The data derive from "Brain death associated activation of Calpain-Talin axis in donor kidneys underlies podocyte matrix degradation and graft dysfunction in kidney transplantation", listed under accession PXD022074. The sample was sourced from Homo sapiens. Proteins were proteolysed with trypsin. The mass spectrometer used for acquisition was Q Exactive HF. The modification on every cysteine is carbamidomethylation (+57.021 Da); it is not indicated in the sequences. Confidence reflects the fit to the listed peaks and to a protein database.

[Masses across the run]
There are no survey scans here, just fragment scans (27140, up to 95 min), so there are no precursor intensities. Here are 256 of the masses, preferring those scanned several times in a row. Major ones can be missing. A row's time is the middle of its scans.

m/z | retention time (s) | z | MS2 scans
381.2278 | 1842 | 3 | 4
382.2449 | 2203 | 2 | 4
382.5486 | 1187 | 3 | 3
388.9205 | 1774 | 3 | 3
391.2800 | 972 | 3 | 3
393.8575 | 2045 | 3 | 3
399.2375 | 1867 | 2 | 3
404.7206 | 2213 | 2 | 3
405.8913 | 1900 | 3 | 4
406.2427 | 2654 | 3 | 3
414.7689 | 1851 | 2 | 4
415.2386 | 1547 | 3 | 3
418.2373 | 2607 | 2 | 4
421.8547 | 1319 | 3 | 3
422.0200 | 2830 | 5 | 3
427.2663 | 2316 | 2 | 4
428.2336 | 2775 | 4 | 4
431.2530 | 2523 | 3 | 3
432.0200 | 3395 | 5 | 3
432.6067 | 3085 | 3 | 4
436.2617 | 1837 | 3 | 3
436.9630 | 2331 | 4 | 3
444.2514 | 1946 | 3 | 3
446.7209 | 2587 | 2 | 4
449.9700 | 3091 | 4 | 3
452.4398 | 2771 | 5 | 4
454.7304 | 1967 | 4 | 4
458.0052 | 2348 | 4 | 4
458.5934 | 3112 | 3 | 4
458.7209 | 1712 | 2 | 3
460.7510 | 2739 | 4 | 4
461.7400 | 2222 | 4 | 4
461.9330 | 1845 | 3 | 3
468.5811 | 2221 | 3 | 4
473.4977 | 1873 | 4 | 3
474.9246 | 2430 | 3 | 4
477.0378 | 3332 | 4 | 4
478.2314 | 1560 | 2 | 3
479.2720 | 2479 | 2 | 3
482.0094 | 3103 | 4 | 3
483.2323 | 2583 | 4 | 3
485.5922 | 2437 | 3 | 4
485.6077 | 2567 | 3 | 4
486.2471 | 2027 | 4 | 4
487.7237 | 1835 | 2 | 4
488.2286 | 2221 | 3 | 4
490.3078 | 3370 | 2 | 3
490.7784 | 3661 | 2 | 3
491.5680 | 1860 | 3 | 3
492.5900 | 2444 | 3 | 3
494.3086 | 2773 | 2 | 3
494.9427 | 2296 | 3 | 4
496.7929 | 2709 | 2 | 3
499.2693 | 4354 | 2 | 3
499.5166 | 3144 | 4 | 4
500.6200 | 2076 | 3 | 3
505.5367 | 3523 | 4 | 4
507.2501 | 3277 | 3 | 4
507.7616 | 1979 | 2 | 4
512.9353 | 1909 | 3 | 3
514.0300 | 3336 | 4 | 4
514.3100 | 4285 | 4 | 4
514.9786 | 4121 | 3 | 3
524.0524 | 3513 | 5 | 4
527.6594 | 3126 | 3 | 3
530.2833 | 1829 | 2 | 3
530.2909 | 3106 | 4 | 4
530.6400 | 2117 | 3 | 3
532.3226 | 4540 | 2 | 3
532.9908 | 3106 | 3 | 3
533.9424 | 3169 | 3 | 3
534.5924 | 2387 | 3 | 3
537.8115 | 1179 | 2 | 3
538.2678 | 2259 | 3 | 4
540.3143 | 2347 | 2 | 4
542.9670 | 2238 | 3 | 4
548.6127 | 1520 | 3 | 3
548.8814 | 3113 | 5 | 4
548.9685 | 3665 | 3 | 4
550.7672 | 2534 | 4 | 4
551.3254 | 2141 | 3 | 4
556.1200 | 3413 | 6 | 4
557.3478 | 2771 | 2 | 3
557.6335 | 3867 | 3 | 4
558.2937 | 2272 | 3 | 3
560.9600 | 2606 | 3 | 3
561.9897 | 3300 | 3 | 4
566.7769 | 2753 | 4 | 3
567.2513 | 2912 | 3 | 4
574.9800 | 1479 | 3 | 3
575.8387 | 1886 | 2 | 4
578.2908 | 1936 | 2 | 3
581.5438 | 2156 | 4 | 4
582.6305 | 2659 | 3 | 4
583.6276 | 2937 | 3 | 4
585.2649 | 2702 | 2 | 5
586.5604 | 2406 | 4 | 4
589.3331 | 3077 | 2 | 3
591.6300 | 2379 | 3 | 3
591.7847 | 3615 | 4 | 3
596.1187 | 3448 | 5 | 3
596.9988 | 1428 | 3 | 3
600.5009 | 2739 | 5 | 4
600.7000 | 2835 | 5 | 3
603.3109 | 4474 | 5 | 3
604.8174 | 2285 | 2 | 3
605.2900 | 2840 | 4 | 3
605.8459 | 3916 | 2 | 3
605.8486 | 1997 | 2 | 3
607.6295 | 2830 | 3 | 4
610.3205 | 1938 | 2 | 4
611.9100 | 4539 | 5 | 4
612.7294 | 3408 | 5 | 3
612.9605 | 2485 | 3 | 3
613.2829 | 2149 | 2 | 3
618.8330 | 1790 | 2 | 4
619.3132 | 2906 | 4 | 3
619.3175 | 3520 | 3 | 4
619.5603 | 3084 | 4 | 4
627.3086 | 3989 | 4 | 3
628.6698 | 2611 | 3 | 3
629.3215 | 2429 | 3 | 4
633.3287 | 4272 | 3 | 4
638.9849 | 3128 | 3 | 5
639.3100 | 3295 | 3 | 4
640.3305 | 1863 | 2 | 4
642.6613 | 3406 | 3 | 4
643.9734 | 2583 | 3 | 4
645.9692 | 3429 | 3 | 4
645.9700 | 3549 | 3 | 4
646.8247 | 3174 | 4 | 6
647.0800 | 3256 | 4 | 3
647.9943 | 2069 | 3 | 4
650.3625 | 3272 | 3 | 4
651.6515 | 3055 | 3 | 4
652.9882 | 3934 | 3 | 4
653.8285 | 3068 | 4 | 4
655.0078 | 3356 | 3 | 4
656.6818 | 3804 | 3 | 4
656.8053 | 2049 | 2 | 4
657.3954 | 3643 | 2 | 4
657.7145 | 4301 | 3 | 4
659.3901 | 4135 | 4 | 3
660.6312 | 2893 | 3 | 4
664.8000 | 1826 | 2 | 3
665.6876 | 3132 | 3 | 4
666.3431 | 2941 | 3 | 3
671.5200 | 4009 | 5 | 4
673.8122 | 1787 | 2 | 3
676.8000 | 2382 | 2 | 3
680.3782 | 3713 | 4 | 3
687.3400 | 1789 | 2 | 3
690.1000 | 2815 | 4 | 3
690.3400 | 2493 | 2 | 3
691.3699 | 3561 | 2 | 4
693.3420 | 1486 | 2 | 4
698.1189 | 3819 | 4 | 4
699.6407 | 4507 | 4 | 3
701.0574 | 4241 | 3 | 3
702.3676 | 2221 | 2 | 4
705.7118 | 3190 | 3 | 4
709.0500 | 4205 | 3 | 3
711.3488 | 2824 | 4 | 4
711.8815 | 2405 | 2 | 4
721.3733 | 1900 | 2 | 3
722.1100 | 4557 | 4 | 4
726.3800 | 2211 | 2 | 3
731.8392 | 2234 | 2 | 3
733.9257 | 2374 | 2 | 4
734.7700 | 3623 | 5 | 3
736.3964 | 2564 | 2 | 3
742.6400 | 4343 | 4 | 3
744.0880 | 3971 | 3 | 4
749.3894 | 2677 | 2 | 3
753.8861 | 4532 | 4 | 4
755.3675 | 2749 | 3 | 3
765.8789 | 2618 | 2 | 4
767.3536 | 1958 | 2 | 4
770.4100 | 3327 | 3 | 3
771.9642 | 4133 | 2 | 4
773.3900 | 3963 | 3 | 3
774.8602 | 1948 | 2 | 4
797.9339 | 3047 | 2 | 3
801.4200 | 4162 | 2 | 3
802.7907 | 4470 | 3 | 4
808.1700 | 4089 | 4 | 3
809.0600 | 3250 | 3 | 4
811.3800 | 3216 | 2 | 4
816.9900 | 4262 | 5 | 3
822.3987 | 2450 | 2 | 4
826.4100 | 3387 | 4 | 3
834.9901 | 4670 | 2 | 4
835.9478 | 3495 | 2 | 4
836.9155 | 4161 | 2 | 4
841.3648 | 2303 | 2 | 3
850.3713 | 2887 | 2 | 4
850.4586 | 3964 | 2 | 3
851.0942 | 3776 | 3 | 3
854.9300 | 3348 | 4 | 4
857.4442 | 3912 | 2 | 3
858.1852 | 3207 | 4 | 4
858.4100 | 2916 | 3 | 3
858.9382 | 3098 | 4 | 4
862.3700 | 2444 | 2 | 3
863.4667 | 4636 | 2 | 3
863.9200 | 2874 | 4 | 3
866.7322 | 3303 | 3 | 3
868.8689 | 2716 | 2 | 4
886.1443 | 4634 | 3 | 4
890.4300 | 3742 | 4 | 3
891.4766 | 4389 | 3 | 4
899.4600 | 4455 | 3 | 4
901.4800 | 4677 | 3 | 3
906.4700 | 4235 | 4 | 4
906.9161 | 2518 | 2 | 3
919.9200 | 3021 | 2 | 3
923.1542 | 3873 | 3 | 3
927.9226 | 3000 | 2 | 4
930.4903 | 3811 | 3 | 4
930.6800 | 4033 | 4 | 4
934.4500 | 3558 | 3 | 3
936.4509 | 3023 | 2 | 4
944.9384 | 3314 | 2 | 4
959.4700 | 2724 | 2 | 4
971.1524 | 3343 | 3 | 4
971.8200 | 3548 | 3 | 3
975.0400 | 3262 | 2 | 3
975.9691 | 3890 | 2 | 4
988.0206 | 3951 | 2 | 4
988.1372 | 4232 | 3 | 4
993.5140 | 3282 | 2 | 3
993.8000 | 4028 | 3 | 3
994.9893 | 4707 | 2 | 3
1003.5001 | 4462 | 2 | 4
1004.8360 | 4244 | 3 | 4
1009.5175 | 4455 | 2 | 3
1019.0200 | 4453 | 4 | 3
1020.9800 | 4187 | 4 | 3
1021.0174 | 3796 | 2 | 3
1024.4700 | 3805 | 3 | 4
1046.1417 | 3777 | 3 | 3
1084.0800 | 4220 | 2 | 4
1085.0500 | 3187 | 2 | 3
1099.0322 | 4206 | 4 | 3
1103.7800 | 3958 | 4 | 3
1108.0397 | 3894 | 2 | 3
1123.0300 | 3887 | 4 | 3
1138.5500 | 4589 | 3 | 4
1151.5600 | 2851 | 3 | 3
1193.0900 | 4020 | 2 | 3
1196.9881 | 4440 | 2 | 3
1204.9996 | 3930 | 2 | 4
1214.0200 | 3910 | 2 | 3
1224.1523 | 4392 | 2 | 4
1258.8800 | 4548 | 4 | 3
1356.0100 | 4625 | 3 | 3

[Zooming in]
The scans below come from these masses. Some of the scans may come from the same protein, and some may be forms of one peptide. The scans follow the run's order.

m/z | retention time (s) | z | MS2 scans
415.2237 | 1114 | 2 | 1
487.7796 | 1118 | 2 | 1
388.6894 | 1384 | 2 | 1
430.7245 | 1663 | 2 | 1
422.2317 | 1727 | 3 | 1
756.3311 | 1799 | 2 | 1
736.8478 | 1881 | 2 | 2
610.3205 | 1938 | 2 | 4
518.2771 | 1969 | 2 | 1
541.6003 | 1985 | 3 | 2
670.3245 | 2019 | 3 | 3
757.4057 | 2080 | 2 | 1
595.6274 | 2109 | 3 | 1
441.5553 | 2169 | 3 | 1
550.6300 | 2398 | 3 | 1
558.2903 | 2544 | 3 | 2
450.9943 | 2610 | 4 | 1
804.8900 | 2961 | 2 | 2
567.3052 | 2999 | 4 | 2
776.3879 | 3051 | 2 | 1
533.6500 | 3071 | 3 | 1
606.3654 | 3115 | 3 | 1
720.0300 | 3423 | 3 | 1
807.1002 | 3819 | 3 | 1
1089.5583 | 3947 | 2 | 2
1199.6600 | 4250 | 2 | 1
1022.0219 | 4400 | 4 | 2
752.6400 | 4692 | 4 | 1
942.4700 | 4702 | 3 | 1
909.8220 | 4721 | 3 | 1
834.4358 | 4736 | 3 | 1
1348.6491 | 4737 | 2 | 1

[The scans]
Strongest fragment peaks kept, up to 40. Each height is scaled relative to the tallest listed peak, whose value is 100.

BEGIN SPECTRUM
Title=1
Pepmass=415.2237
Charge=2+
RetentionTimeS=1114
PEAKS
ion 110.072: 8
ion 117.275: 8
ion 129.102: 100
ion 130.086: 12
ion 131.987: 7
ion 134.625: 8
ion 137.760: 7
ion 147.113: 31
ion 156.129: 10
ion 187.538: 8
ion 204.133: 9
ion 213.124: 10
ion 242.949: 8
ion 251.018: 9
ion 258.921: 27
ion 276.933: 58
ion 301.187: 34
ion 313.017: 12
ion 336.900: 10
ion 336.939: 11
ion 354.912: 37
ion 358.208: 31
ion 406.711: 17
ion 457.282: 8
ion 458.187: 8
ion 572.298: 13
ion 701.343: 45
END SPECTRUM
Ion assignments:
147.113  y1 +K
204.133  y2 +G
301.187  y3 +P
358.208  y4 +G
457.282  y5 +V
572.298  y6 +D
701.343  y7 +E
129.102  y1-H2O
130.086  y1-NH3
406.711  prec-NH3^2+
Candidate sequences:
  KEDVGPGK (0.99)

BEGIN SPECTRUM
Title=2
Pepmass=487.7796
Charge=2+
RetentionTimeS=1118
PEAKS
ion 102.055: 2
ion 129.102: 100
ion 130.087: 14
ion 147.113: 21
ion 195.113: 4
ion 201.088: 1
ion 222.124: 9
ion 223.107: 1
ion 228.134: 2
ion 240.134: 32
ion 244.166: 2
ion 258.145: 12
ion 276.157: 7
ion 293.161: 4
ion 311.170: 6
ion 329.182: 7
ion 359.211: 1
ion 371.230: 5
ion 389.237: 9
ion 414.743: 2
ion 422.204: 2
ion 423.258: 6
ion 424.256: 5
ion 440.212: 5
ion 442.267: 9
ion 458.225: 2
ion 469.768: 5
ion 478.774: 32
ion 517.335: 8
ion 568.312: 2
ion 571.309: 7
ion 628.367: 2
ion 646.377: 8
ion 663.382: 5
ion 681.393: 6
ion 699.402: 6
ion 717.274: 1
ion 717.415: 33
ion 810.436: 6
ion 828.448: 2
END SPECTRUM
Ion assignments:
147.113  y1 +K
276.157  y2 +E
389.237  y3 +L
517.335  y4 +K
646.377  y5 +E
717.415  y6 +A
359.211  y6^2+
423.258  y7^2+ +K
258.145  b2 +EK
329.182  b3 +A
458.225  b4 +E
699.402  b6 +KL
828.448  b7 +E
129.102  y1-H2O
130.087  y1-NH3
371.230  y3-H2O
628.367  y5-H2O
414.743  y7-NH3^2+
240.134  b2-H2O
311.170  b3-H2O
440.212  b4-H2O
568.312  b5-H2O
681.393  b6-H2O
810.436  b7-H2O
102.055  a1
478.774  prec-H2O^2+
201.088  internal AE
442.267  internal AEKL
Candidate sequences:
  EKAEKLEK (0.99)

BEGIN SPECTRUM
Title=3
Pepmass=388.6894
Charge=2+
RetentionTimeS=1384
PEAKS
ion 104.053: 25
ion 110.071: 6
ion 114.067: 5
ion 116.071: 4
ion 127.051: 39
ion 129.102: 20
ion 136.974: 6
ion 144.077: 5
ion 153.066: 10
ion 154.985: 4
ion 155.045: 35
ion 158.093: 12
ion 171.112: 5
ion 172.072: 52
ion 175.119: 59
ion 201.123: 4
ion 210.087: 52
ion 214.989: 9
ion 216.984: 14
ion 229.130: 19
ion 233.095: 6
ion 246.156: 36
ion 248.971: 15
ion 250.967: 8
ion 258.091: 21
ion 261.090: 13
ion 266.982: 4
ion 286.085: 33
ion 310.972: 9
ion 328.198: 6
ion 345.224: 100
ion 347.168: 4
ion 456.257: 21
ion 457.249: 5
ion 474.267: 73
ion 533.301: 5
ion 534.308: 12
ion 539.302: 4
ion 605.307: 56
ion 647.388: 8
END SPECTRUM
Ion assignments:
175.119  y1 +R
246.156  y2 +A
345.224  y3 +V
474.267  y4 +E
605.307  y5 +M
172.072  b2 +GN
158.093  y1-NH3
229.130  y2-NH3
328.198  y3-NH3
456.257  y4-H2O
155.045  b2-NH3
286.085  b3-NH3
144.077  a2
171.112  internal VA
233.095  internal ME-CO
261.090  internal ME
104.053  imm(M)
Candidate sequences:
  GNMEVAR (0.99)

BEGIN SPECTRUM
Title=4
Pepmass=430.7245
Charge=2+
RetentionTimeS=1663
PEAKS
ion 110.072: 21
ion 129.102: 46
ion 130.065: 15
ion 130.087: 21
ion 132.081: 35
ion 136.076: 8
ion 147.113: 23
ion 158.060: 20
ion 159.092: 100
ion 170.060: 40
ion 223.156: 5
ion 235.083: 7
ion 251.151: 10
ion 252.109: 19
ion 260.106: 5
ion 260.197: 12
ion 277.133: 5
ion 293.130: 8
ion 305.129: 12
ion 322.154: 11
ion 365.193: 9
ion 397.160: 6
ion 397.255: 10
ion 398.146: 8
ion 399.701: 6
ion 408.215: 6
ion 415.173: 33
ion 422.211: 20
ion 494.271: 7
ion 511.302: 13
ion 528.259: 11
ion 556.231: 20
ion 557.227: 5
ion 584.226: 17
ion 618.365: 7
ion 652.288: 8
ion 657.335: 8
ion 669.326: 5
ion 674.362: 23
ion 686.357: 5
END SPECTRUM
Ion assignments: none
Candidate sequences: unassigned

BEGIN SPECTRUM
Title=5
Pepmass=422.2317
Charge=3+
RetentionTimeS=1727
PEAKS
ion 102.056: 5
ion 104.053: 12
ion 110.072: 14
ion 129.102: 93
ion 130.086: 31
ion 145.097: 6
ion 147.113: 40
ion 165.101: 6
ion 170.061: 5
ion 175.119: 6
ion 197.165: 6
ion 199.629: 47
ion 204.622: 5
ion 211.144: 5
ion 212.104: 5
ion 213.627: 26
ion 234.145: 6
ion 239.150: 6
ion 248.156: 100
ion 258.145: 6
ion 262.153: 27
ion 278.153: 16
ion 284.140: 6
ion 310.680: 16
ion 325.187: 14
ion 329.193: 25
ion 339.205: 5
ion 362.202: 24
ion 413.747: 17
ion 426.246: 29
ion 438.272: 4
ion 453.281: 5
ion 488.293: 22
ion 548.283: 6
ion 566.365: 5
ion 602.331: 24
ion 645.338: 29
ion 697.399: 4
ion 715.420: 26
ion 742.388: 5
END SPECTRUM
Ion assignments:
147.113  y1 +K
362.202  y3 +SQ
548.283  y4 +W
645.338  y5 +P
742.388  y6 +P
329.193  b3 +TAR
165.101  b3^2+
426.246  b4 +P
213.627  b4^2+
262.153  b5^2+ +P
310.680  b6^2+ +P
129.102  y1-H2O
130.086  y1-NH3
258.145  y2-NH3
204.622  b4-H2O^2+
145.097  a2
284.140  internal PW
Candidate sequences:
  TARPPPPWSQK (0.99)

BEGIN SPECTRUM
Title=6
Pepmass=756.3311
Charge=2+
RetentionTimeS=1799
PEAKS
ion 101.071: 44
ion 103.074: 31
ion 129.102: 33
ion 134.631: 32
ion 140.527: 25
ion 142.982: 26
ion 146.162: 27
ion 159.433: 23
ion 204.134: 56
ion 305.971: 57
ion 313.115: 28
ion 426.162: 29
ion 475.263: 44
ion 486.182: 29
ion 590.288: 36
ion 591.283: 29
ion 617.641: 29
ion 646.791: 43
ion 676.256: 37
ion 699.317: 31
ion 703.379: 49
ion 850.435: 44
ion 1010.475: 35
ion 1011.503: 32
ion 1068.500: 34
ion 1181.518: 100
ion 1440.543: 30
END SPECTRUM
Ion assignments:
204.134  y2 +GK
475.263  y4 +RD
590.288  y5 +D
703.379  y6 +I
850.435  y7 +F
1010.475  y8 +C
1181.518  y10 +GN
591.283  y10^2+
129.102  y1-H2O
646.791  y11-NH3^2+
313.115  b3-H2O
101.071  imm(Q)
Candidate sequences:
  DSQGNCFIDRDGK (0.99)

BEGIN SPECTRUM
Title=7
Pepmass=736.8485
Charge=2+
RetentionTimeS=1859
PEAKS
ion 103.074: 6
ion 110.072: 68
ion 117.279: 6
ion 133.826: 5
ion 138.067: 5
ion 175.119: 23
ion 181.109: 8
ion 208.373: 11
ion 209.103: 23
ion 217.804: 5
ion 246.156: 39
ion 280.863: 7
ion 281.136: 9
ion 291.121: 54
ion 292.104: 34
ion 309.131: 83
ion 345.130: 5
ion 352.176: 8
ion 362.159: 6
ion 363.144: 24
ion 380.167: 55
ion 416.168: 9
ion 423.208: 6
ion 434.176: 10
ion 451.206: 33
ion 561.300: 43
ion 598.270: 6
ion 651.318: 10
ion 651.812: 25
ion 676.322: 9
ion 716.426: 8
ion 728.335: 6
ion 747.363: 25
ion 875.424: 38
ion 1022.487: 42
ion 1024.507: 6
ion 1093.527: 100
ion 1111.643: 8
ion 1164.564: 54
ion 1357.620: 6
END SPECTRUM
Ion assignments:
175.119  y1 +R
246.156  y2 +A
561.300  y5 +VSE
676.322  y6 +D
747.363  y7 +A
875.424  y8 +Q
1022.487  y9 +F
1093.527  y10 +A
1164.564  y11 +A
651.318  y12^2+ +H
309.131  b3 +GNH
380.167  b4 +A
451.206  b5 +A
598.270  b6 +F
291.121  b3-H2O
292.104  b3-NH3
362.159  b4-H2O
363.144  b4-NH3
434.176  b5-NH3
281.136  a3
352.176  a4
423.208  a5
728.335  prec-NH3^2+
181.109  internal HA-CO
209.103  internal HA
110.072  imm(H)
Candidate sequences:
  GNHAAFQADVSEAR (0.99)

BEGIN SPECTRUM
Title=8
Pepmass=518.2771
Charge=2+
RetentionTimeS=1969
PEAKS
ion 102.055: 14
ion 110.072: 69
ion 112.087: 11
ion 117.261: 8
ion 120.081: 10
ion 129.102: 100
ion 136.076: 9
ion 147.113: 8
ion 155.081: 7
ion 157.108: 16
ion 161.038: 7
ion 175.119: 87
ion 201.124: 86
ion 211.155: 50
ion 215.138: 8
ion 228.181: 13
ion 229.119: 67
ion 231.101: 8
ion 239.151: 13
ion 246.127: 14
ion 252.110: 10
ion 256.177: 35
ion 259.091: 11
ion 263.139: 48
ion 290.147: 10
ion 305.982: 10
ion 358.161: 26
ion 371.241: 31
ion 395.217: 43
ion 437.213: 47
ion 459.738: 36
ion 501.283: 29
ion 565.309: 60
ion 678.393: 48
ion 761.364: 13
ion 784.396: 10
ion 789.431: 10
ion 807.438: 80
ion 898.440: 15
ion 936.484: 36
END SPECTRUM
Ion assignments:
175.119  y1 +R
290.147  y2 +D
437.213  y3 +F
565.309  y4 +K
678.393  y5 +L
807.438  y6 +E
936.484  y7 +E
229.119  b2 +VE
358.161  b3 +E
157.108  y1-H2O
789.431  y6-H2O
395.217  y6-H2O^2+
459.738  y7-H2O^2+
201.124  a2
259.091  internal EE
102.055  imm(E)
112.087  imm(R-NH3)
120.081  imm(F)
Candidate sequences:
  VEELKFDR (0.99)

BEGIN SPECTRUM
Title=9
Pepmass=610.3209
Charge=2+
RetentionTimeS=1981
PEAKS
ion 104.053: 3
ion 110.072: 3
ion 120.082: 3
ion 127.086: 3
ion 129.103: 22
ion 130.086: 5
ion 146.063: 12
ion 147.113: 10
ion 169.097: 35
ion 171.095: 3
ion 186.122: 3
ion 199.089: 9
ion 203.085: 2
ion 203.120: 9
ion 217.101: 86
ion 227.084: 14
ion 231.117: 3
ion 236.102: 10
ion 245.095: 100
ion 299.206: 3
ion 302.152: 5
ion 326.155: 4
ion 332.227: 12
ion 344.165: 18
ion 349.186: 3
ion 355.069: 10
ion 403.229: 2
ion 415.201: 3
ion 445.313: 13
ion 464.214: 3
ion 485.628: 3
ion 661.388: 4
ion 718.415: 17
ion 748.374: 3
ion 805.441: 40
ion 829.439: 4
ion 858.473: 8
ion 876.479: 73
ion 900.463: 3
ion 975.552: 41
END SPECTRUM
Ion assignments:
147.113  y1 +K
332.227  y3 +GK
445.313  y4 +L
661.388  y6 +SE
718.415  y7 +G
805.441  y8 +S
876.479  y9 +A
975.552  y10 +V
245.095  b2 +(+42.01)-AM
344.165  b3 +V
415.201  b4 +A
129.103  y1-H2O
130.086  y1-NH3
858.473  y9-H2O
227.084  b2-H2O
326.155  b3-H2O
217.101  a2
186.122  internal GK
203.120  internal MV-CO
231.117  internal MV
299.206  internal LGK
302.152  internal MVA
104.053  imm(M)
Candidate sequences:
  (+42.01)-AMVASGSELGKK (0.60)

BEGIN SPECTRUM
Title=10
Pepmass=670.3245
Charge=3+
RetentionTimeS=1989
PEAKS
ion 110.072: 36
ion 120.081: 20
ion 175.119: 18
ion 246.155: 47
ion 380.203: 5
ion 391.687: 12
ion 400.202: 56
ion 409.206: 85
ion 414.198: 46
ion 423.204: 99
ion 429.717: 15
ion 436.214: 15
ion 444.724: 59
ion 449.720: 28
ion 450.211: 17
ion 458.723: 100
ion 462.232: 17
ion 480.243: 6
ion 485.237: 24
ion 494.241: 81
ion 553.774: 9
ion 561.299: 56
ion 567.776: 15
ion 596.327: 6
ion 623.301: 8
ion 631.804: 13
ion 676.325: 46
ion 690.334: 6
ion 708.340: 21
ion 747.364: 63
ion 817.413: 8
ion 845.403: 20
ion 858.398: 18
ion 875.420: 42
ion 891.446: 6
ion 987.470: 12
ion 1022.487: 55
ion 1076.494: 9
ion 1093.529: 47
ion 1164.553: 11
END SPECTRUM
Compared with scan 7, this peptide measures about 536.27 Da heavier. Recurring here: that scan's y2, y5, y6, y7, y8, y9, y10 and y11. Shifted by that mass: that scan's b3 to 845.403 (b8 here), b5 to 987.470 (b10 here).
Ion assignments:
175.119  y1 +R
246.155  y2 +A
462.232  y4 +SE
561.299  y5 +V
676.325  y6 +D
747.364  y7 +A
875.420  y8 +Q
1022.487  y9 +F
1093.529  y10 +A
1164.553  y11 +A
708.340  b7
845.403  b8 +H
423.204  b8^2+
458.723  b9^2+ +A
987.470  b10 +A
494.241  b10^2+
567.776  b11^2+ +F
631.804  b12^2+ +Q
858.398  y8-NH3
1076.494  y10-NH3
690.334  b7-H2O
414.198  b8-H2O^2+
449.720  b9-H2O^2+
450.211  b9-NH3^2+
485.237  b10-H2O^2+
110.072  imm(H)
120.081  imm(F)
Candidate sequences:
  EGPPRGNHAAFQADVSEAR (0.99)

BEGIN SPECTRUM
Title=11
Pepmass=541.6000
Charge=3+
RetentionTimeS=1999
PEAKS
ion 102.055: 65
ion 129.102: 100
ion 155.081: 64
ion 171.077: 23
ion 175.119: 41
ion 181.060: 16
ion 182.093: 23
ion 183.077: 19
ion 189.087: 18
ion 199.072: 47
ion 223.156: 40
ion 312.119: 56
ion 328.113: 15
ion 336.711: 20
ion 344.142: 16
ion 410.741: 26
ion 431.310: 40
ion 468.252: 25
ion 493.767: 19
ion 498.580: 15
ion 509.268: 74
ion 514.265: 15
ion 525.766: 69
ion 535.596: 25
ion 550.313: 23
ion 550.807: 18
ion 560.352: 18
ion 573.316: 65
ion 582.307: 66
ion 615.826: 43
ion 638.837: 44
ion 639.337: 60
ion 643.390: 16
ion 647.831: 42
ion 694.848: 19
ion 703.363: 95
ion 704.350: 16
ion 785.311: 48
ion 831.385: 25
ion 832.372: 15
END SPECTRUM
Ion assignments:
431.310  y3 +KRK
560.352  y4 +E
410.741  y6^2+ +LM(+15.99)
468.252  y7^2+ +D
525.766  y8^2+ +D
582.307  y9^2+ +L
647.831  y10^2+ +M
129.102  y1-H2O
643.390  y5-CH4SO
493.767  y8-CH4SO^2+
550.313  y9-CH4SO^2+
615.826  y10-CH4SO^2+
182.093  b2-H2O
183.077  b2-NH3
312.119  b3-NH3
785.311  b7-H2O
535.596  prec-H2O^3+
102.055  imm(E)
Candidate sequences:
  QAEMLDDLM(+15.99)EKRK (0.99)

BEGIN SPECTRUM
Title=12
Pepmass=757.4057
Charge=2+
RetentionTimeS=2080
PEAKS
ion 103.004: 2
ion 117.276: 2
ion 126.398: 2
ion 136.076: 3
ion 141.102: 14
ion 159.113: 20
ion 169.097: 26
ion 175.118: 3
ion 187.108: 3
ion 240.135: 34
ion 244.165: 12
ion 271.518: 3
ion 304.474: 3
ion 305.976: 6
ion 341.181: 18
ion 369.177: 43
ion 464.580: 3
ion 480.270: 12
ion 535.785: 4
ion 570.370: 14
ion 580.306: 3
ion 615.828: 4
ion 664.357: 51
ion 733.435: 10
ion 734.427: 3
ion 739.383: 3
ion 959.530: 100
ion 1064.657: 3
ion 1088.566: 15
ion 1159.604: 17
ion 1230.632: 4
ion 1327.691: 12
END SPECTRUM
Ion assignments:
175.118  y1 +R
570.370  y5
733.435  y6 +Y
959.530  y8 +PE
480.270  y8^2+
1088.566  y9 +E
1159.604  y10 +A
580.306  y10^2+
1230.632  y11 +A
615.828  y11^2+
1327.691  y12 +P
664.357  y12^2+
187.108  b2 +SV
535.785  y9-H2O^2+
169.097  b2-H2O
159.113  a2
240.135  internal PAA
369.177  internal PAAE
136.076  imm(Y)
Candidate sequences:
  SVPAAEPEYPKGIR (0.99)

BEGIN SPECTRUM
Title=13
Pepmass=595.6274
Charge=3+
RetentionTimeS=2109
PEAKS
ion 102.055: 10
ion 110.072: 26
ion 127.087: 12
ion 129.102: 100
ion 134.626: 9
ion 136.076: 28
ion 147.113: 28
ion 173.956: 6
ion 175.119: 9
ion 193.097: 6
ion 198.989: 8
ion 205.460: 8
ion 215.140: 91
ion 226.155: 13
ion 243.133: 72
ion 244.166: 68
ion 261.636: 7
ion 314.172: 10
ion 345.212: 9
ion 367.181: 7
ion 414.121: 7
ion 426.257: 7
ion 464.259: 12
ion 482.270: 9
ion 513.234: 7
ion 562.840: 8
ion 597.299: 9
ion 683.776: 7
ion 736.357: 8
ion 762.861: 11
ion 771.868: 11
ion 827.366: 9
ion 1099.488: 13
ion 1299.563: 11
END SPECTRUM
Ion assignments:
147.113  y1 +K
244.166  y2 +P
345.212  y3 +T
482.270  y4 +H
597.299  y5 +D
1099.488  y9
736.357  y12^2+ +MKL
771.868  y13^2+ +A
243.133  b2 +LE
314.172  b3 +A
129.102  y1-H2O
226.155  y2-H2O
464.259  y4-H2O
762.861  y13-H2O^2+
215.140  a2
102.055  imm(E)
110.072  imm(H)
Candidate sequences:
  LEAMKLNECVDHTPK (0.99)

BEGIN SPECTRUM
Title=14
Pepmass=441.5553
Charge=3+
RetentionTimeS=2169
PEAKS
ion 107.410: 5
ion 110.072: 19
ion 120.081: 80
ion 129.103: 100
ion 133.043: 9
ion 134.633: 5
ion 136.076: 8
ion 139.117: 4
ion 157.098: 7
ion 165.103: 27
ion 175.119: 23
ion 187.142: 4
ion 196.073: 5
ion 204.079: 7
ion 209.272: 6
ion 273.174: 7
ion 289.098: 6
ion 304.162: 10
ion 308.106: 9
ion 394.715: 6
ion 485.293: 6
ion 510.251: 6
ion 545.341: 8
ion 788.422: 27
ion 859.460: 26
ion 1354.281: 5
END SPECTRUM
Ion assignments:
175.119  y1 +R
545.341  y4 +LKE
273.174  y4^2+
788.422  y7 +GAD
394.715  y7^2+
859.460  y8 +A
157.098  b2 +GV
304.162  b3 +F
510.251  b10^2+
129.103  a2
289.098  internal CAG
308.106  internal FC
120.081  imm(F)
133.043  imm(C(cam))
Candidate sequences:
  GVFCAGADLKER (0.99)

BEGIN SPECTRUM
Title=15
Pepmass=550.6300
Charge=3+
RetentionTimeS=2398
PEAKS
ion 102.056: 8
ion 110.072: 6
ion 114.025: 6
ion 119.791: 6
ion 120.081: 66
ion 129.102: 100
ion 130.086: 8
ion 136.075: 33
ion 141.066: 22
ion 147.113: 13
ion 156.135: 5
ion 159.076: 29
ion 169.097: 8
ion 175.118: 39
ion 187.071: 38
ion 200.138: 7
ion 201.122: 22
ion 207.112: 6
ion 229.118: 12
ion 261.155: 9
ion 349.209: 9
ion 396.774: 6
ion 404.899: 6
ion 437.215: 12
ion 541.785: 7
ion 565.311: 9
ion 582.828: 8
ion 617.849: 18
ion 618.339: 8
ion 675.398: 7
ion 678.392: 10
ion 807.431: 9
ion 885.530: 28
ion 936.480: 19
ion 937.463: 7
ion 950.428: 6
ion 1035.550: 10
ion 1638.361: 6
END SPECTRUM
Ion assignments:
175.118  y1 +R
437.215  y3 +FD
565.311  y4 +K
678.392  y5 +L
807.431  y6 +E
936.480  y7 +E
1035.550  y8 +V
617.849  y10^2+ +AK
187.071  b2 +GE
159.076  a2
200.138  internal AK
201.122  internal EV-CO
229.118  internal EV
102.056  imm(E)
120.081  imm(F)
Candidate sequences:
  GEVEAKVEELKFDR with an M+1 precursor (0.99)

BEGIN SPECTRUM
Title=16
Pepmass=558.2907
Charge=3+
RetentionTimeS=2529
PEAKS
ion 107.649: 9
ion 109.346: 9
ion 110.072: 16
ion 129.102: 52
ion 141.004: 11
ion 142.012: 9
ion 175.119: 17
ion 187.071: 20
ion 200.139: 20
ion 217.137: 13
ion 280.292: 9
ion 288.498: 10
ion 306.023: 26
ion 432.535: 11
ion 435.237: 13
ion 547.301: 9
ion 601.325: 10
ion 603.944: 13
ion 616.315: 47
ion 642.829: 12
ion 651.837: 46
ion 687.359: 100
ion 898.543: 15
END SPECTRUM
Ion assignments:
175.119  y1 +R
435.237  y3 +PY
616.315  y10^2+
651.837  y11^2+ +A
687.359  y12^2+ +A
187.071  b2 +GE
642.829  y11-H2O^2+
110.072  imm(H)
Candidate sequences:
  GEIAASIATHMRPYR (0.90)

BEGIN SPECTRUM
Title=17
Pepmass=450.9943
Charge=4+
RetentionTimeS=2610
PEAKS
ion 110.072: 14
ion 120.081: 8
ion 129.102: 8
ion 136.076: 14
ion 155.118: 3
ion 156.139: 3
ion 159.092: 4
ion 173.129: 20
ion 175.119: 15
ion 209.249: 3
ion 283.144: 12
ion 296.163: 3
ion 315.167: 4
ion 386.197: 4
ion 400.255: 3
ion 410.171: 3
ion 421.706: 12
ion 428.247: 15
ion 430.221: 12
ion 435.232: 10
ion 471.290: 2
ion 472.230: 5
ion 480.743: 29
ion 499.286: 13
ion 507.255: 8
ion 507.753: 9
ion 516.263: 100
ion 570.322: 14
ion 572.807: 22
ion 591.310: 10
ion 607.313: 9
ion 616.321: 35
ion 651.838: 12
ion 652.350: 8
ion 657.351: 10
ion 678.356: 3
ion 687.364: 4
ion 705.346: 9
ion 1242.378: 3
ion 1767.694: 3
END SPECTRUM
Relative to scan 16, the neutral mass is about 128.10 Da heavier. The peaks in common include that scan's y1, y3, y10^2+, y11^2+ and y12^2+. Shifted by that mass: scan 16's b2 to 315.167 (b3 here).
Ion assignments:
175.119  y1 +R
435.232  y3 +PY
430.221  y6^2+ +HMR
480.743  y7^2+ +T
516.263  y8^2+ +A
572.807  y9^2+ +I
616.321  y10^2+ +S
651.838  y11^2+ +A
687.364  y12^2+ +A
315.167  b3 +KGE
428.247  b4 +I
499.286  b5 +A
570.322  b6 +A
657.351  b7 +S
705.346  y5-NH3
421.706  y6-NH3^2+
472.230  y7-NH3^2+
507.255  y8-H2O^2+
507.753  y8-NH3^2+
607.313  y10-H2O^2+
678.356  y12-H2O^2+
400.255  a4
471.290  a5
110.072  imm(H)
136.076  imm(Y)
Candidate sequences:
  KGEIAASIATHMRPYR (0.99)

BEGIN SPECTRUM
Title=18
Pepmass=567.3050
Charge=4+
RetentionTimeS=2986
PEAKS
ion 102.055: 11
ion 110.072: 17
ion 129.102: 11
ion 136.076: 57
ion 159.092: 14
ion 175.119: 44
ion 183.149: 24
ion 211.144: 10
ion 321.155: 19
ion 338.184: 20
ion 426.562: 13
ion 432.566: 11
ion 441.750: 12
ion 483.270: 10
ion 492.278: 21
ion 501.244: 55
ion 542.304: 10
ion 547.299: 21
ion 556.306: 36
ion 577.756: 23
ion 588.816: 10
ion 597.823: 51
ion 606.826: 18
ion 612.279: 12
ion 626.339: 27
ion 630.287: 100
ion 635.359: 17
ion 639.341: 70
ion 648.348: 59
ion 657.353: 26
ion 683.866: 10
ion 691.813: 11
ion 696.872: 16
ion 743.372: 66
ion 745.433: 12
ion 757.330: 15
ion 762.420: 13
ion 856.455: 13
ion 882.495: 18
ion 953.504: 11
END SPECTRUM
Ion assignments:
175.119  y1 +R
338.184  y2 +Y
501.244  y3 +Y
630.287  y4 +E
743.372  y5 +I
856.455  y6 +L
953.504  y7 +P
745.433  b6
882.495  b7 +H
441.750  b7^2+
492.278  b8^2+ +T
556.306  b9^2+ +Q
606.826  b10^2+ +T
657.353  b11^2+ +T
762.420  b13^2+ +PL
321.155  y2-NH3
612.279  y4-H2O
483.270  b8-H2O^2+
547.299  b9-H2O^2+
597.823  b10-H2O^2+
648.348  b11-H2O^2+
696.872  b12-H2O^2+
183.149  internal PL-CO
211.144  internal PL
102.055  imm(E)
110.072  imm(H)
136.076  imm(Y)
Candidate sequences:
  IRLQAYHTQTTPLIEYYR (0.99)

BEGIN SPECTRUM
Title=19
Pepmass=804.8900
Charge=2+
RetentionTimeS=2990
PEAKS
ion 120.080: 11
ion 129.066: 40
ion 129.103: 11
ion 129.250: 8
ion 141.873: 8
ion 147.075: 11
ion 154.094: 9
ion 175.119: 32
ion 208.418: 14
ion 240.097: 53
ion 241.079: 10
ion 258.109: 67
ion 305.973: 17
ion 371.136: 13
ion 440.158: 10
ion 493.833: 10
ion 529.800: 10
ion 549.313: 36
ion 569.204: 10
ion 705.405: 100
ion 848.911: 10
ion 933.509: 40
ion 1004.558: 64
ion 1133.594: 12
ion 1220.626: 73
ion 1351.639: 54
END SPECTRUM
Ion assignments:
175.119  y1 +R
549.313  y4 +FVQ
705.405  y6 +GV
933.509  y8 +EV
1004.558  y9 +A
1133.594  y10 +E
1220.626  y11 +S
258.109  b2 +EQ
240.097  b2-H2O
241.079  b2-NH3
371.136  b3-H2O
120.080  imm(F)
Candidate sequences:
  EQMSEAEVGVFVQR (0.99)

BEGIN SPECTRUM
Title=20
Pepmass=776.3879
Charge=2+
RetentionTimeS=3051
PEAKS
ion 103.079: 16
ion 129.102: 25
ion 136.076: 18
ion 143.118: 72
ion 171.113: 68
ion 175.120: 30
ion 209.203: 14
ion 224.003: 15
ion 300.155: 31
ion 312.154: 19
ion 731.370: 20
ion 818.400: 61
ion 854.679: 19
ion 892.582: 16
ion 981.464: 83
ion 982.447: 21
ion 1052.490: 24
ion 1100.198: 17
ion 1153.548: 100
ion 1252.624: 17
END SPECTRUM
Ion assignments:
175.120  y1 +R
731.370  y7
818.400  y8 +S
981.464  y9 +Y
1153.548  y11 +TA
1252.624  y12 +V
171.113  b2 +GL
300.155  b3 +E
143.118  a2
136.076  imm(Y)
Candidate sequences:
  GLEVTAYSPLGSSDR (0.99)

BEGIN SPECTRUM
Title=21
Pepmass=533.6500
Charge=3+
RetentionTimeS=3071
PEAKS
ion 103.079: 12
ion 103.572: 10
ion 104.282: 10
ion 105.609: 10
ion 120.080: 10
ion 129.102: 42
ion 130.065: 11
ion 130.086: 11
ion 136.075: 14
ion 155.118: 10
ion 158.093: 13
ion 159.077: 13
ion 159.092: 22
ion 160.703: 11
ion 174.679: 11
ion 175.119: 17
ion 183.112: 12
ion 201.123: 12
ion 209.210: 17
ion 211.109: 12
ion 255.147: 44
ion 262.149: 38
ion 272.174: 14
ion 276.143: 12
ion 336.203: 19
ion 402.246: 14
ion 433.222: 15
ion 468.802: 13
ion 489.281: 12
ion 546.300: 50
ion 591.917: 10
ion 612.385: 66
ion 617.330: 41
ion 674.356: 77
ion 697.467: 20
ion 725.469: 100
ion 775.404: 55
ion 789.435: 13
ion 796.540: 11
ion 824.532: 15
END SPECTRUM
Ion assignments:
175.119  y1 +R
402.246  y4 +GIG
489.281  y5 +S
546.300  y6 +G
617.330  y7 +A
674.356  y8 +G
775.404  y9 +T
612.385  b6
725.469  b7 +L
824.532  b8 +V
158.093  y1-NH3
697.467  a7
796.540  a8
159.077  internal SA
183.112  internal VT-H2O
201.123  internal VT
Candidate sequences:
  LRSALALVTGAGSGIGR (0.99)

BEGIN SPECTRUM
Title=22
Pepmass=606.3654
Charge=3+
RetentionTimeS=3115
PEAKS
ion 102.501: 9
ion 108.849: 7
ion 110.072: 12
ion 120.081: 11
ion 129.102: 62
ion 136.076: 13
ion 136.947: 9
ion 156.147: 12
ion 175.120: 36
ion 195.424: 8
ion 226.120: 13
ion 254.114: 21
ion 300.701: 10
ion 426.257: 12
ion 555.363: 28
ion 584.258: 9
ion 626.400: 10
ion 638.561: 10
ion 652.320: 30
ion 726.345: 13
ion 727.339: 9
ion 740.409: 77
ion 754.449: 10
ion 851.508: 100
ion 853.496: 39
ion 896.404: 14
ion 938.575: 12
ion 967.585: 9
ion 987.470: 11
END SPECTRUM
Ion assignments:
175.120  y1 +R
555.363  y5
626.400  y6 +A
754.449  y7 +Q
851.508  y8 +P
426.257  y8^2+
740.409  b7
853.496  b8 +I
226.120  internal PQ
Candidate sequences:
  ARALAQEILPQAPIAVR (0.90)

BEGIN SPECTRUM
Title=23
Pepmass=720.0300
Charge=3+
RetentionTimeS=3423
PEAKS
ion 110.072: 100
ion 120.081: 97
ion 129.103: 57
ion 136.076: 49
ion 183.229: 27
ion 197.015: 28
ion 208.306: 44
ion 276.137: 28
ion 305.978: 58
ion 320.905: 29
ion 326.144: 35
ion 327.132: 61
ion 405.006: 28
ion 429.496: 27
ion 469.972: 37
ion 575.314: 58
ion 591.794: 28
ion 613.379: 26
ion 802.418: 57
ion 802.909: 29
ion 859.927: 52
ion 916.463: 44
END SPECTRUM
Ion assignments:
575.314  y9^2+
802.418  y13^2+
859.927  y14^2+ +D
916.463  y15^2+ +L
326.144  b3 +TSH
110.072  imm(H)
120.081  imm(F)
Candidate sequences:
  TSHLDLPEDFQEMGLLRR with an M+1 precursor (0.60)

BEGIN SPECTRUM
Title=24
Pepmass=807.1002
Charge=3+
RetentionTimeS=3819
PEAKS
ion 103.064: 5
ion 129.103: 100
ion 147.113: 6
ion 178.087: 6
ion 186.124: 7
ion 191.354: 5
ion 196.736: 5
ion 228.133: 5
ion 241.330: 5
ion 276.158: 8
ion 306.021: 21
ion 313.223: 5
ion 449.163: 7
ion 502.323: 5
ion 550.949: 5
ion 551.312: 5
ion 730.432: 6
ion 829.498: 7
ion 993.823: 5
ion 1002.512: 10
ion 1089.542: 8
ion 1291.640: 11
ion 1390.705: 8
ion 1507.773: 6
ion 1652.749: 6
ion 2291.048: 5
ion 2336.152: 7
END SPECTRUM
Ion assignments:
147.113  y1 +K
276.158  y2 +E
502.323  y4 +LI
730.432  y6 +VE
829.498  y7 +V
1291.640  y11
1390.705  y12 +V
1089.542  y20^2+
313.223  b3 +LKA
129.103  y1-H2O
Candidate sequences:
  LKATMDAGKLVSDEMVVELIEK (0.90)

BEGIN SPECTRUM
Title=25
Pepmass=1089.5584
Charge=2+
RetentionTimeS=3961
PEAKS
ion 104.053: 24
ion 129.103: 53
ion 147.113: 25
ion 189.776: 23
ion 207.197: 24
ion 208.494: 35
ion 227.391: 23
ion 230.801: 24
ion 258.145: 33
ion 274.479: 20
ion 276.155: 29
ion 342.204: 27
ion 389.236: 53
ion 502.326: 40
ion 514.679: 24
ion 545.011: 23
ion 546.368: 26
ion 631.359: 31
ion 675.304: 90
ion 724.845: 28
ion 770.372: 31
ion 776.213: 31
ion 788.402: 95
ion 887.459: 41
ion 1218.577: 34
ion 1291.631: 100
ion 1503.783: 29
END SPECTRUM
Against scan 24, this peptide measures about 241.18 Da lighter. Recurring here: that scan's y1, y2, y4 and y11.
Ion assignments:
147.113  y1 +K
276.155  y2 +E
389.236  y3 +I
502.326  y4 +L
631.359  y5 +E
1291.631  y11
1503.783  y13 +LV
675.304  b7
788.402  b8 +L
887.459  b9 +V
1218.577  b12 +SDE
724.845  b14^2+ +MV
129.103  y1-H2O
258.145  y2-H2O
770.372  b8-H2O
104.053  imm(M)
Candidate sequences:
  ATMDAGKLVSDEMVVELIEK (0.99)

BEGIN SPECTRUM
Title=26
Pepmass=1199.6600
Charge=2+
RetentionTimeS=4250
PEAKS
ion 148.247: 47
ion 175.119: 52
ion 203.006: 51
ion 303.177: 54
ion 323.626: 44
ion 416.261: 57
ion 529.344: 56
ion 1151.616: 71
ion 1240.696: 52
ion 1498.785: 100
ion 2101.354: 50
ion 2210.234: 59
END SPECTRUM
Ion assignments:
175.119  y1 +R
303.177  y2 +Q
416.261  y3 +I
529.344  y4 +I
1240.696  y11
1498.785  y13 +EE
Candidate sequences:
  LLDETLTLEEADLQNAVIIQR with an M+1 precursor (0.90)

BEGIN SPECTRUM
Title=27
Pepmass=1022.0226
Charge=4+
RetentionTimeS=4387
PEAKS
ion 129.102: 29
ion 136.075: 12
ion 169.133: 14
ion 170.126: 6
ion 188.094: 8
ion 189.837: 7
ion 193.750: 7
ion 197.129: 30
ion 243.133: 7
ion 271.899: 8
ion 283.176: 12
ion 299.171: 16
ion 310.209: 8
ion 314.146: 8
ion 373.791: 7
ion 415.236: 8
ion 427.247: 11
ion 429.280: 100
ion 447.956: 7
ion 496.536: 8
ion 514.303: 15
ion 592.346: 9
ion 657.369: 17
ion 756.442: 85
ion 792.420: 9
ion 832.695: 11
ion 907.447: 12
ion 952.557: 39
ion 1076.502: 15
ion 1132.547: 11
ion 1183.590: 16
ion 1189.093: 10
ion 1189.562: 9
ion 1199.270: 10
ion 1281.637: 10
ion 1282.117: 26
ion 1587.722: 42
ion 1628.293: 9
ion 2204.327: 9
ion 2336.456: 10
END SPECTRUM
Ion assignments:
429.280  y4
592.346  y5 +Y
792.420  y7 +EA
907.447  y8 +D
1183.590  y10 +YL
1587.722  y13 +TCE(+14.02)
1132.547  y19^2+
1189.093  y20^2+ +L
1281.637  y22^2+ +GQ
657.369  b6
756.442  b7 +V
427.247  b8^2+ +P
952.557  b9 +V
129.102  y1-H2O
169.133  internal VP-CO
197.129  internal VP
243.133  internal LE
283.176  internal PGK
299.171  internal GQL
310.209  internal LVP
314.146  internal QGQ
514.303  internal PFGLV
136.075  imm(Y)
Candidate sequences:
  KNPFGLVPVLENSQGQLIYESAITCE(+14.02)YLDEAYPGKK (0.35)

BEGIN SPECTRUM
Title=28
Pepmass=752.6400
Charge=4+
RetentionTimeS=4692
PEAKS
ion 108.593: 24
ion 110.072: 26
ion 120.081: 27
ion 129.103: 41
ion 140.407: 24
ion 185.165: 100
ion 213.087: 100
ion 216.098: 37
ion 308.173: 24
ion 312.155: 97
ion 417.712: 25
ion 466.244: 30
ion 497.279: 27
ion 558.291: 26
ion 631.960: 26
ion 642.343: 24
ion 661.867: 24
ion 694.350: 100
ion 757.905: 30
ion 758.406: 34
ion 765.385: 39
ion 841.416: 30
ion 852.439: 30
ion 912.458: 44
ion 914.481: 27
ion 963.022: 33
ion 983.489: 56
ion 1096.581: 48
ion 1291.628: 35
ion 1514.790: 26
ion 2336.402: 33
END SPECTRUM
Ion assignments:
841.416  y7
912.458  y8 +A
983.489  y9 +A
1096.581  y10 +L
1514.790  y14
757.905  y14^2+
914.481  y17^2+ +DVV
963.022  y18^2+ +P
642.343  y18^3+
308.173  b3 +GIH
466.244  b5 +SA
694.350  b7 +ID
765.385  b8 +A
129.103  y1-H2O
417.712  b9-H2O^2+
213.087  internal PD
216.098  internal SQ
312.155  internal PDV
558.291  internal PDVVF
110.072  imm(H)
120.081  imm(F)
758.406  y14^2+ 13C
Candidate sequences:
  GIHSAIDASQTPDVVFASILAAFSKATCK with an M+2 precursor (0.80)
  GIHSAIDASQ(+0.98)TPDVVFASILAAFSKATCK with an M+1 precursor (0.10)

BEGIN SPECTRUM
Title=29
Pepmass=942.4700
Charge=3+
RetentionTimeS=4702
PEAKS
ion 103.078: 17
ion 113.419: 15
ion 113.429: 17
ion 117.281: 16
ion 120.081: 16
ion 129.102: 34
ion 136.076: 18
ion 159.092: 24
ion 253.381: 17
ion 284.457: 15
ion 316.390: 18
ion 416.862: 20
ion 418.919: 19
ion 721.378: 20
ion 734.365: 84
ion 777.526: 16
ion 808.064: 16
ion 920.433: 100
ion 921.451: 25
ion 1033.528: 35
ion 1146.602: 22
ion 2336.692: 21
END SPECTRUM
Ion assignments:
734.365  y5
920.433  y6 +W
1033.528  y7 +I
1146.602  y8 +L
721.378  b7-H2O
120.081  imm(F)
136.076  imm(Y)
159.092  imm(W)
Candidate sequences:
  KTTFFGGNSISM(+15.99)IDYLIWPWFER with an M+1 precursor (0.55)

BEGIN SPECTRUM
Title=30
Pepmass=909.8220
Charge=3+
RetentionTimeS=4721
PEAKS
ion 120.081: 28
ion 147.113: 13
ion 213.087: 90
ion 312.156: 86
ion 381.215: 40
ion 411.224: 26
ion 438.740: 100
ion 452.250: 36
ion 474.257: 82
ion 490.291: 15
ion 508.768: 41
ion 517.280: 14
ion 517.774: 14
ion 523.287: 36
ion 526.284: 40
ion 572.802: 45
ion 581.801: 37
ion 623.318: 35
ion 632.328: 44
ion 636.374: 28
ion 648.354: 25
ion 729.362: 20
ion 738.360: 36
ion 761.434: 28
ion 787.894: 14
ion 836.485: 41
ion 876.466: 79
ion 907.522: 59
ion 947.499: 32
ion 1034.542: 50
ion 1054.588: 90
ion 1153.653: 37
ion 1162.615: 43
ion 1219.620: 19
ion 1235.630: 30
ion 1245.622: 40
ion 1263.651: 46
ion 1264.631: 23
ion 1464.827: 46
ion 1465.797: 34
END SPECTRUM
Ion assignments:
147.113  y1 +K
381.215  y3 +FS
452.250  y4 +A
523.287  y5 +A
636.374  y6 +L
836.485  y8 +SI
907.522  y9 +A
1054.588  y10 +F
1153.653  y11 +V
1464.827  y14 +PDV
490.291  b4
648.354  b6 +SA
761.434  b7 +I
876.466  b8 +D
438.740  b8^2+
947.499  b9 +A
474.257  b9^2+
1034.542  b10 +S
517.774  b10^2+
1162.615  b11 +Q
581.801  b11^2+
1263.651  b12 +T
632.328  b12^2+
738.360  b14^2+ +PD
787.894  b15^2+ +V
1235.630  y24-H2O^2+
1264.631  y25-NH3^2+
508.768  b10-H2O^2+
572.802  b11-H2O^2+
1245.622  b12-H2O
623.318  b12-H2O^2+
729.362  b14-H2O^2+
213.087  internal PD
312.156  internal PDV
411.224  internal PDVV
120.081  imm(F)
Candidate sequences:
  (+26.02)-RGIHSAIDASQTPDVVFASILAAFSK (0.85)

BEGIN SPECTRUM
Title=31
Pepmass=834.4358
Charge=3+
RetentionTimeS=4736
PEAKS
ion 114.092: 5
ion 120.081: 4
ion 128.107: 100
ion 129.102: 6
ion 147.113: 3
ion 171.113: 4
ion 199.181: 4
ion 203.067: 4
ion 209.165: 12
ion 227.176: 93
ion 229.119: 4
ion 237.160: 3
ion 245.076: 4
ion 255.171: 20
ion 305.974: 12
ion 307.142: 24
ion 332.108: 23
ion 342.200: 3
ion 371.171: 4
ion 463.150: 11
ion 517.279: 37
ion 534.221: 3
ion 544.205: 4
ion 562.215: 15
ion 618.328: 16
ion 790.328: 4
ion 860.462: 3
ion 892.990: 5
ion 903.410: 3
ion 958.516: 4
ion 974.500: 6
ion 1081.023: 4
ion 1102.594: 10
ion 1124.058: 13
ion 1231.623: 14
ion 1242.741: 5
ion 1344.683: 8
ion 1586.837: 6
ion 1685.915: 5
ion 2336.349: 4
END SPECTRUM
Ion assignments:
147.113  y1 +K
307.142  y2 +C
517.279  y4 +PL
618.328  y5 +T
860.462  y7 +LE
974.500  y8 +N
1102.594  y9 +K
1231.623  y10 +E
1586.837  y13 +ELI
1685.915  y14 +V
892.990  y15^2+ +V
958.516  y16^2+ +M
1124.058  y19^2+ +SDE
255.171  b2 +(+42.01)-LV
342.200  b3 +S
129.102  y1-H2O
237.160  b2-H2O
128.107  a1
227.176  a2
203.067  internal SD
229.119  internal VE
245.076  internal DE
332.108  internal SDE
463.150  internal SDEM
Candidate sequences:
  (+42.01)-LVSDEMVVELIEKNLETPLCK (0.65)

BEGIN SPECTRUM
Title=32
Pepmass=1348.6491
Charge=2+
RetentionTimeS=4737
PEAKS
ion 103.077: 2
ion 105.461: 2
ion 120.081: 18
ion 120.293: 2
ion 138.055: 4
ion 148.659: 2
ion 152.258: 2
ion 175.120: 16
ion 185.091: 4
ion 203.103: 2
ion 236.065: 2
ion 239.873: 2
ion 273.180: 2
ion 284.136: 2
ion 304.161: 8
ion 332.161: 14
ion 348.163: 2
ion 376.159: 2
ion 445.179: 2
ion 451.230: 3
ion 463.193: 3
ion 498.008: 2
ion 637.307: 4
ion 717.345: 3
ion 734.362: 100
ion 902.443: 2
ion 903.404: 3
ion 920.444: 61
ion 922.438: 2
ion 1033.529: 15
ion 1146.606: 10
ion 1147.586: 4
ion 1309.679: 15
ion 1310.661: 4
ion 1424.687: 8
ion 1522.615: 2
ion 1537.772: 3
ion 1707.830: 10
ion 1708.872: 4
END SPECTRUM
Ion assignments:
175.120  y1 +R
304.161  y2 +E
451.230  y3 +F
637.307  y4 +W
734.362  y5 +P
920.444  y6 +W
1033.529  y7 +I
1146.606  y8 +L
1309.679  y9 +Y
1424.687  y10 +D
1537.772  y11 +I
203.103  b2 +TT
717.345  y5-NH3
902.443  y6-H2O
903.404  y6-NH3
185.091  b2-H2O
332.161  b3-H2O
376.159  internal FGGN
120.081  imm(F)
Candidate sequences:
  TTFFGGNSISM(+15.99)IDYLIWPWFER (0.99)

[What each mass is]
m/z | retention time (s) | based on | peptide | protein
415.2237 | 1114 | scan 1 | KEDVGPGK | AKR1A1
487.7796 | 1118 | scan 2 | EKAEKLEK | SCO1
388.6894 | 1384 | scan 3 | GNMEVAR | CHMP1B
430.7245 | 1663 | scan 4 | unknown | -
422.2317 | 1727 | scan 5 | TARPPPPWSQK | SCO1
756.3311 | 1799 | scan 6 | DSQGNCFIDRDGK | KCTD21
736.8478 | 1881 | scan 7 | GNHAAFQADVSEAR | HSD17B8
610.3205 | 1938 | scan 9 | (+42.01)-AMVASGSELGKK (uncertain) | AK2, if the peptide is right
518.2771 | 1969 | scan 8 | VEELKFDR | HTATIP2
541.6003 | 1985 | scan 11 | QAEMLDDLM(+15.99)EKRK | AK2
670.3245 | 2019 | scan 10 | EGPPRGNHAAFQADVSEAR | HSD17B8
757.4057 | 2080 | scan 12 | SVPAAEPEYPKGIR | AK2
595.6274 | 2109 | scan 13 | LEAMKLNECVDHTPK | GSTO1
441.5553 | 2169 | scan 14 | GVFCAGADLKER | ECHDC2
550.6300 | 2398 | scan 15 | GEVEAKVEELKFDR with an M+1 precursor | HTATIP2
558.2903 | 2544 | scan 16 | GEIAASIATHMRPYR | SCO1
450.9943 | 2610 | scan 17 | KGEIAASIATHMRPYR | SCO1
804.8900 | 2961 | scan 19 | EQMSEAEVGVFVQR | ECHDC2
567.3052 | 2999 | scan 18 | IRLQAYHTQTTPLIEYYR | AK2
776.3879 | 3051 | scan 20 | GLEVTAYSPLGSSDR | AKR1A1
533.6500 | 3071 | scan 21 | LRSALALVTGAGSGIGR | HSD17B8
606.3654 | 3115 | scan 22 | ARALAQEILPQAPIAVR | ECHDC2
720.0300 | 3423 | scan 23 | TSHLDLPEDFQEMGLLRR with an M+1 precursor (uncertain) | KCTD21, if the peptide is right
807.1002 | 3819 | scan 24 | LKATMDAGKLVSDEMVVELIEK | AK2
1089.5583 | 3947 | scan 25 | ATMDAGKLVSDEMVVELIEK | AK2
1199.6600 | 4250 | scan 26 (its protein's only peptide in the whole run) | LLDETLTLEEADLQNAVIIQR with an M+1 precursor | UBXN2A (rests on one peptide)
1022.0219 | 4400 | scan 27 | KNPFGLVPVLENSQGQLIYESAITCE(+14.02)YLDEAYPGKK (only a guess) | GSTO1, if the peptide is right
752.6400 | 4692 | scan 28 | GIHSAIDASQTPDVVFASILAAFSKATCK with an M+2 precursor (uncertain) | AK2
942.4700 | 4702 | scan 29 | KTTFFGGNSISM(+15.99)IDYLIWPWFER with an M+1 precursor (uncertain) | GSTO1, if the peptide is right
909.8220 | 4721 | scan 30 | (+26.02)-RGIHSAIDASQTPDVVFASILAAFSK | AK2
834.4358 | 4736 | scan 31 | (+42.01)-LVSDEMVVELIEKNLETPLCK (uncertain) | AK2, if the peptide is right
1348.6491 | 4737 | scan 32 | TTFFGGNSISM(+15.99)IDYLIWPWFER | GSTO1

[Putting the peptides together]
- Scans 1 and 20: 2 peptides of Aldo-keto reductase family 1 member A1 (AKR1A1, P14550). These scans cover residues 61-68 and 204-218 of its 325 residues.
- Scans 2, 5, 16 and 17: 4 peptides of Protein SCO1 homolog, mitochondrial (SCO1, O75880). These scans cover residues 69-79, 118-125 and 283-298 of its 301 residues.
- Scans 7, 10 and 21: 3 peptides of (3R)-3-hydroxyacyl-CoA dehydrogenase (HSD17B8, Q92506). These scans cover residues 9-25 and 62-80 of its 261 residues.
- Scans 8 and 15: 2 peptides of Protein HTATIP2 (HTATIP2, Q9BUP3). These scans cover residues 148-161 of its 242 residues.
- Scans 11, 12, 18, 24, 25, 28 and 30: 7 peptides of Adenylate kinase 2, mitochondrial (AK2, P54819). These scans cover residues 4-17, 64-85, 107-119, 185-202 and 204-233 of its 239 residues. Scans 9 and 31 may belong here too.
- Scans 13 and 32: 2 peptides of Glutathione S-transferase omega-1 (GSTO1, P78417). These scans cover residues 162-198 of its 241 residues. Scans 27 and 29 may belong here too.
- Scans 14, 19 and 22: 3 peptides of Enoyl-CoA hydratase domain-containing protein 2, mitochondrial (ECHDC2, Q86YB7). These scans cover residues 88-113 and 224-240 of its 292 residues.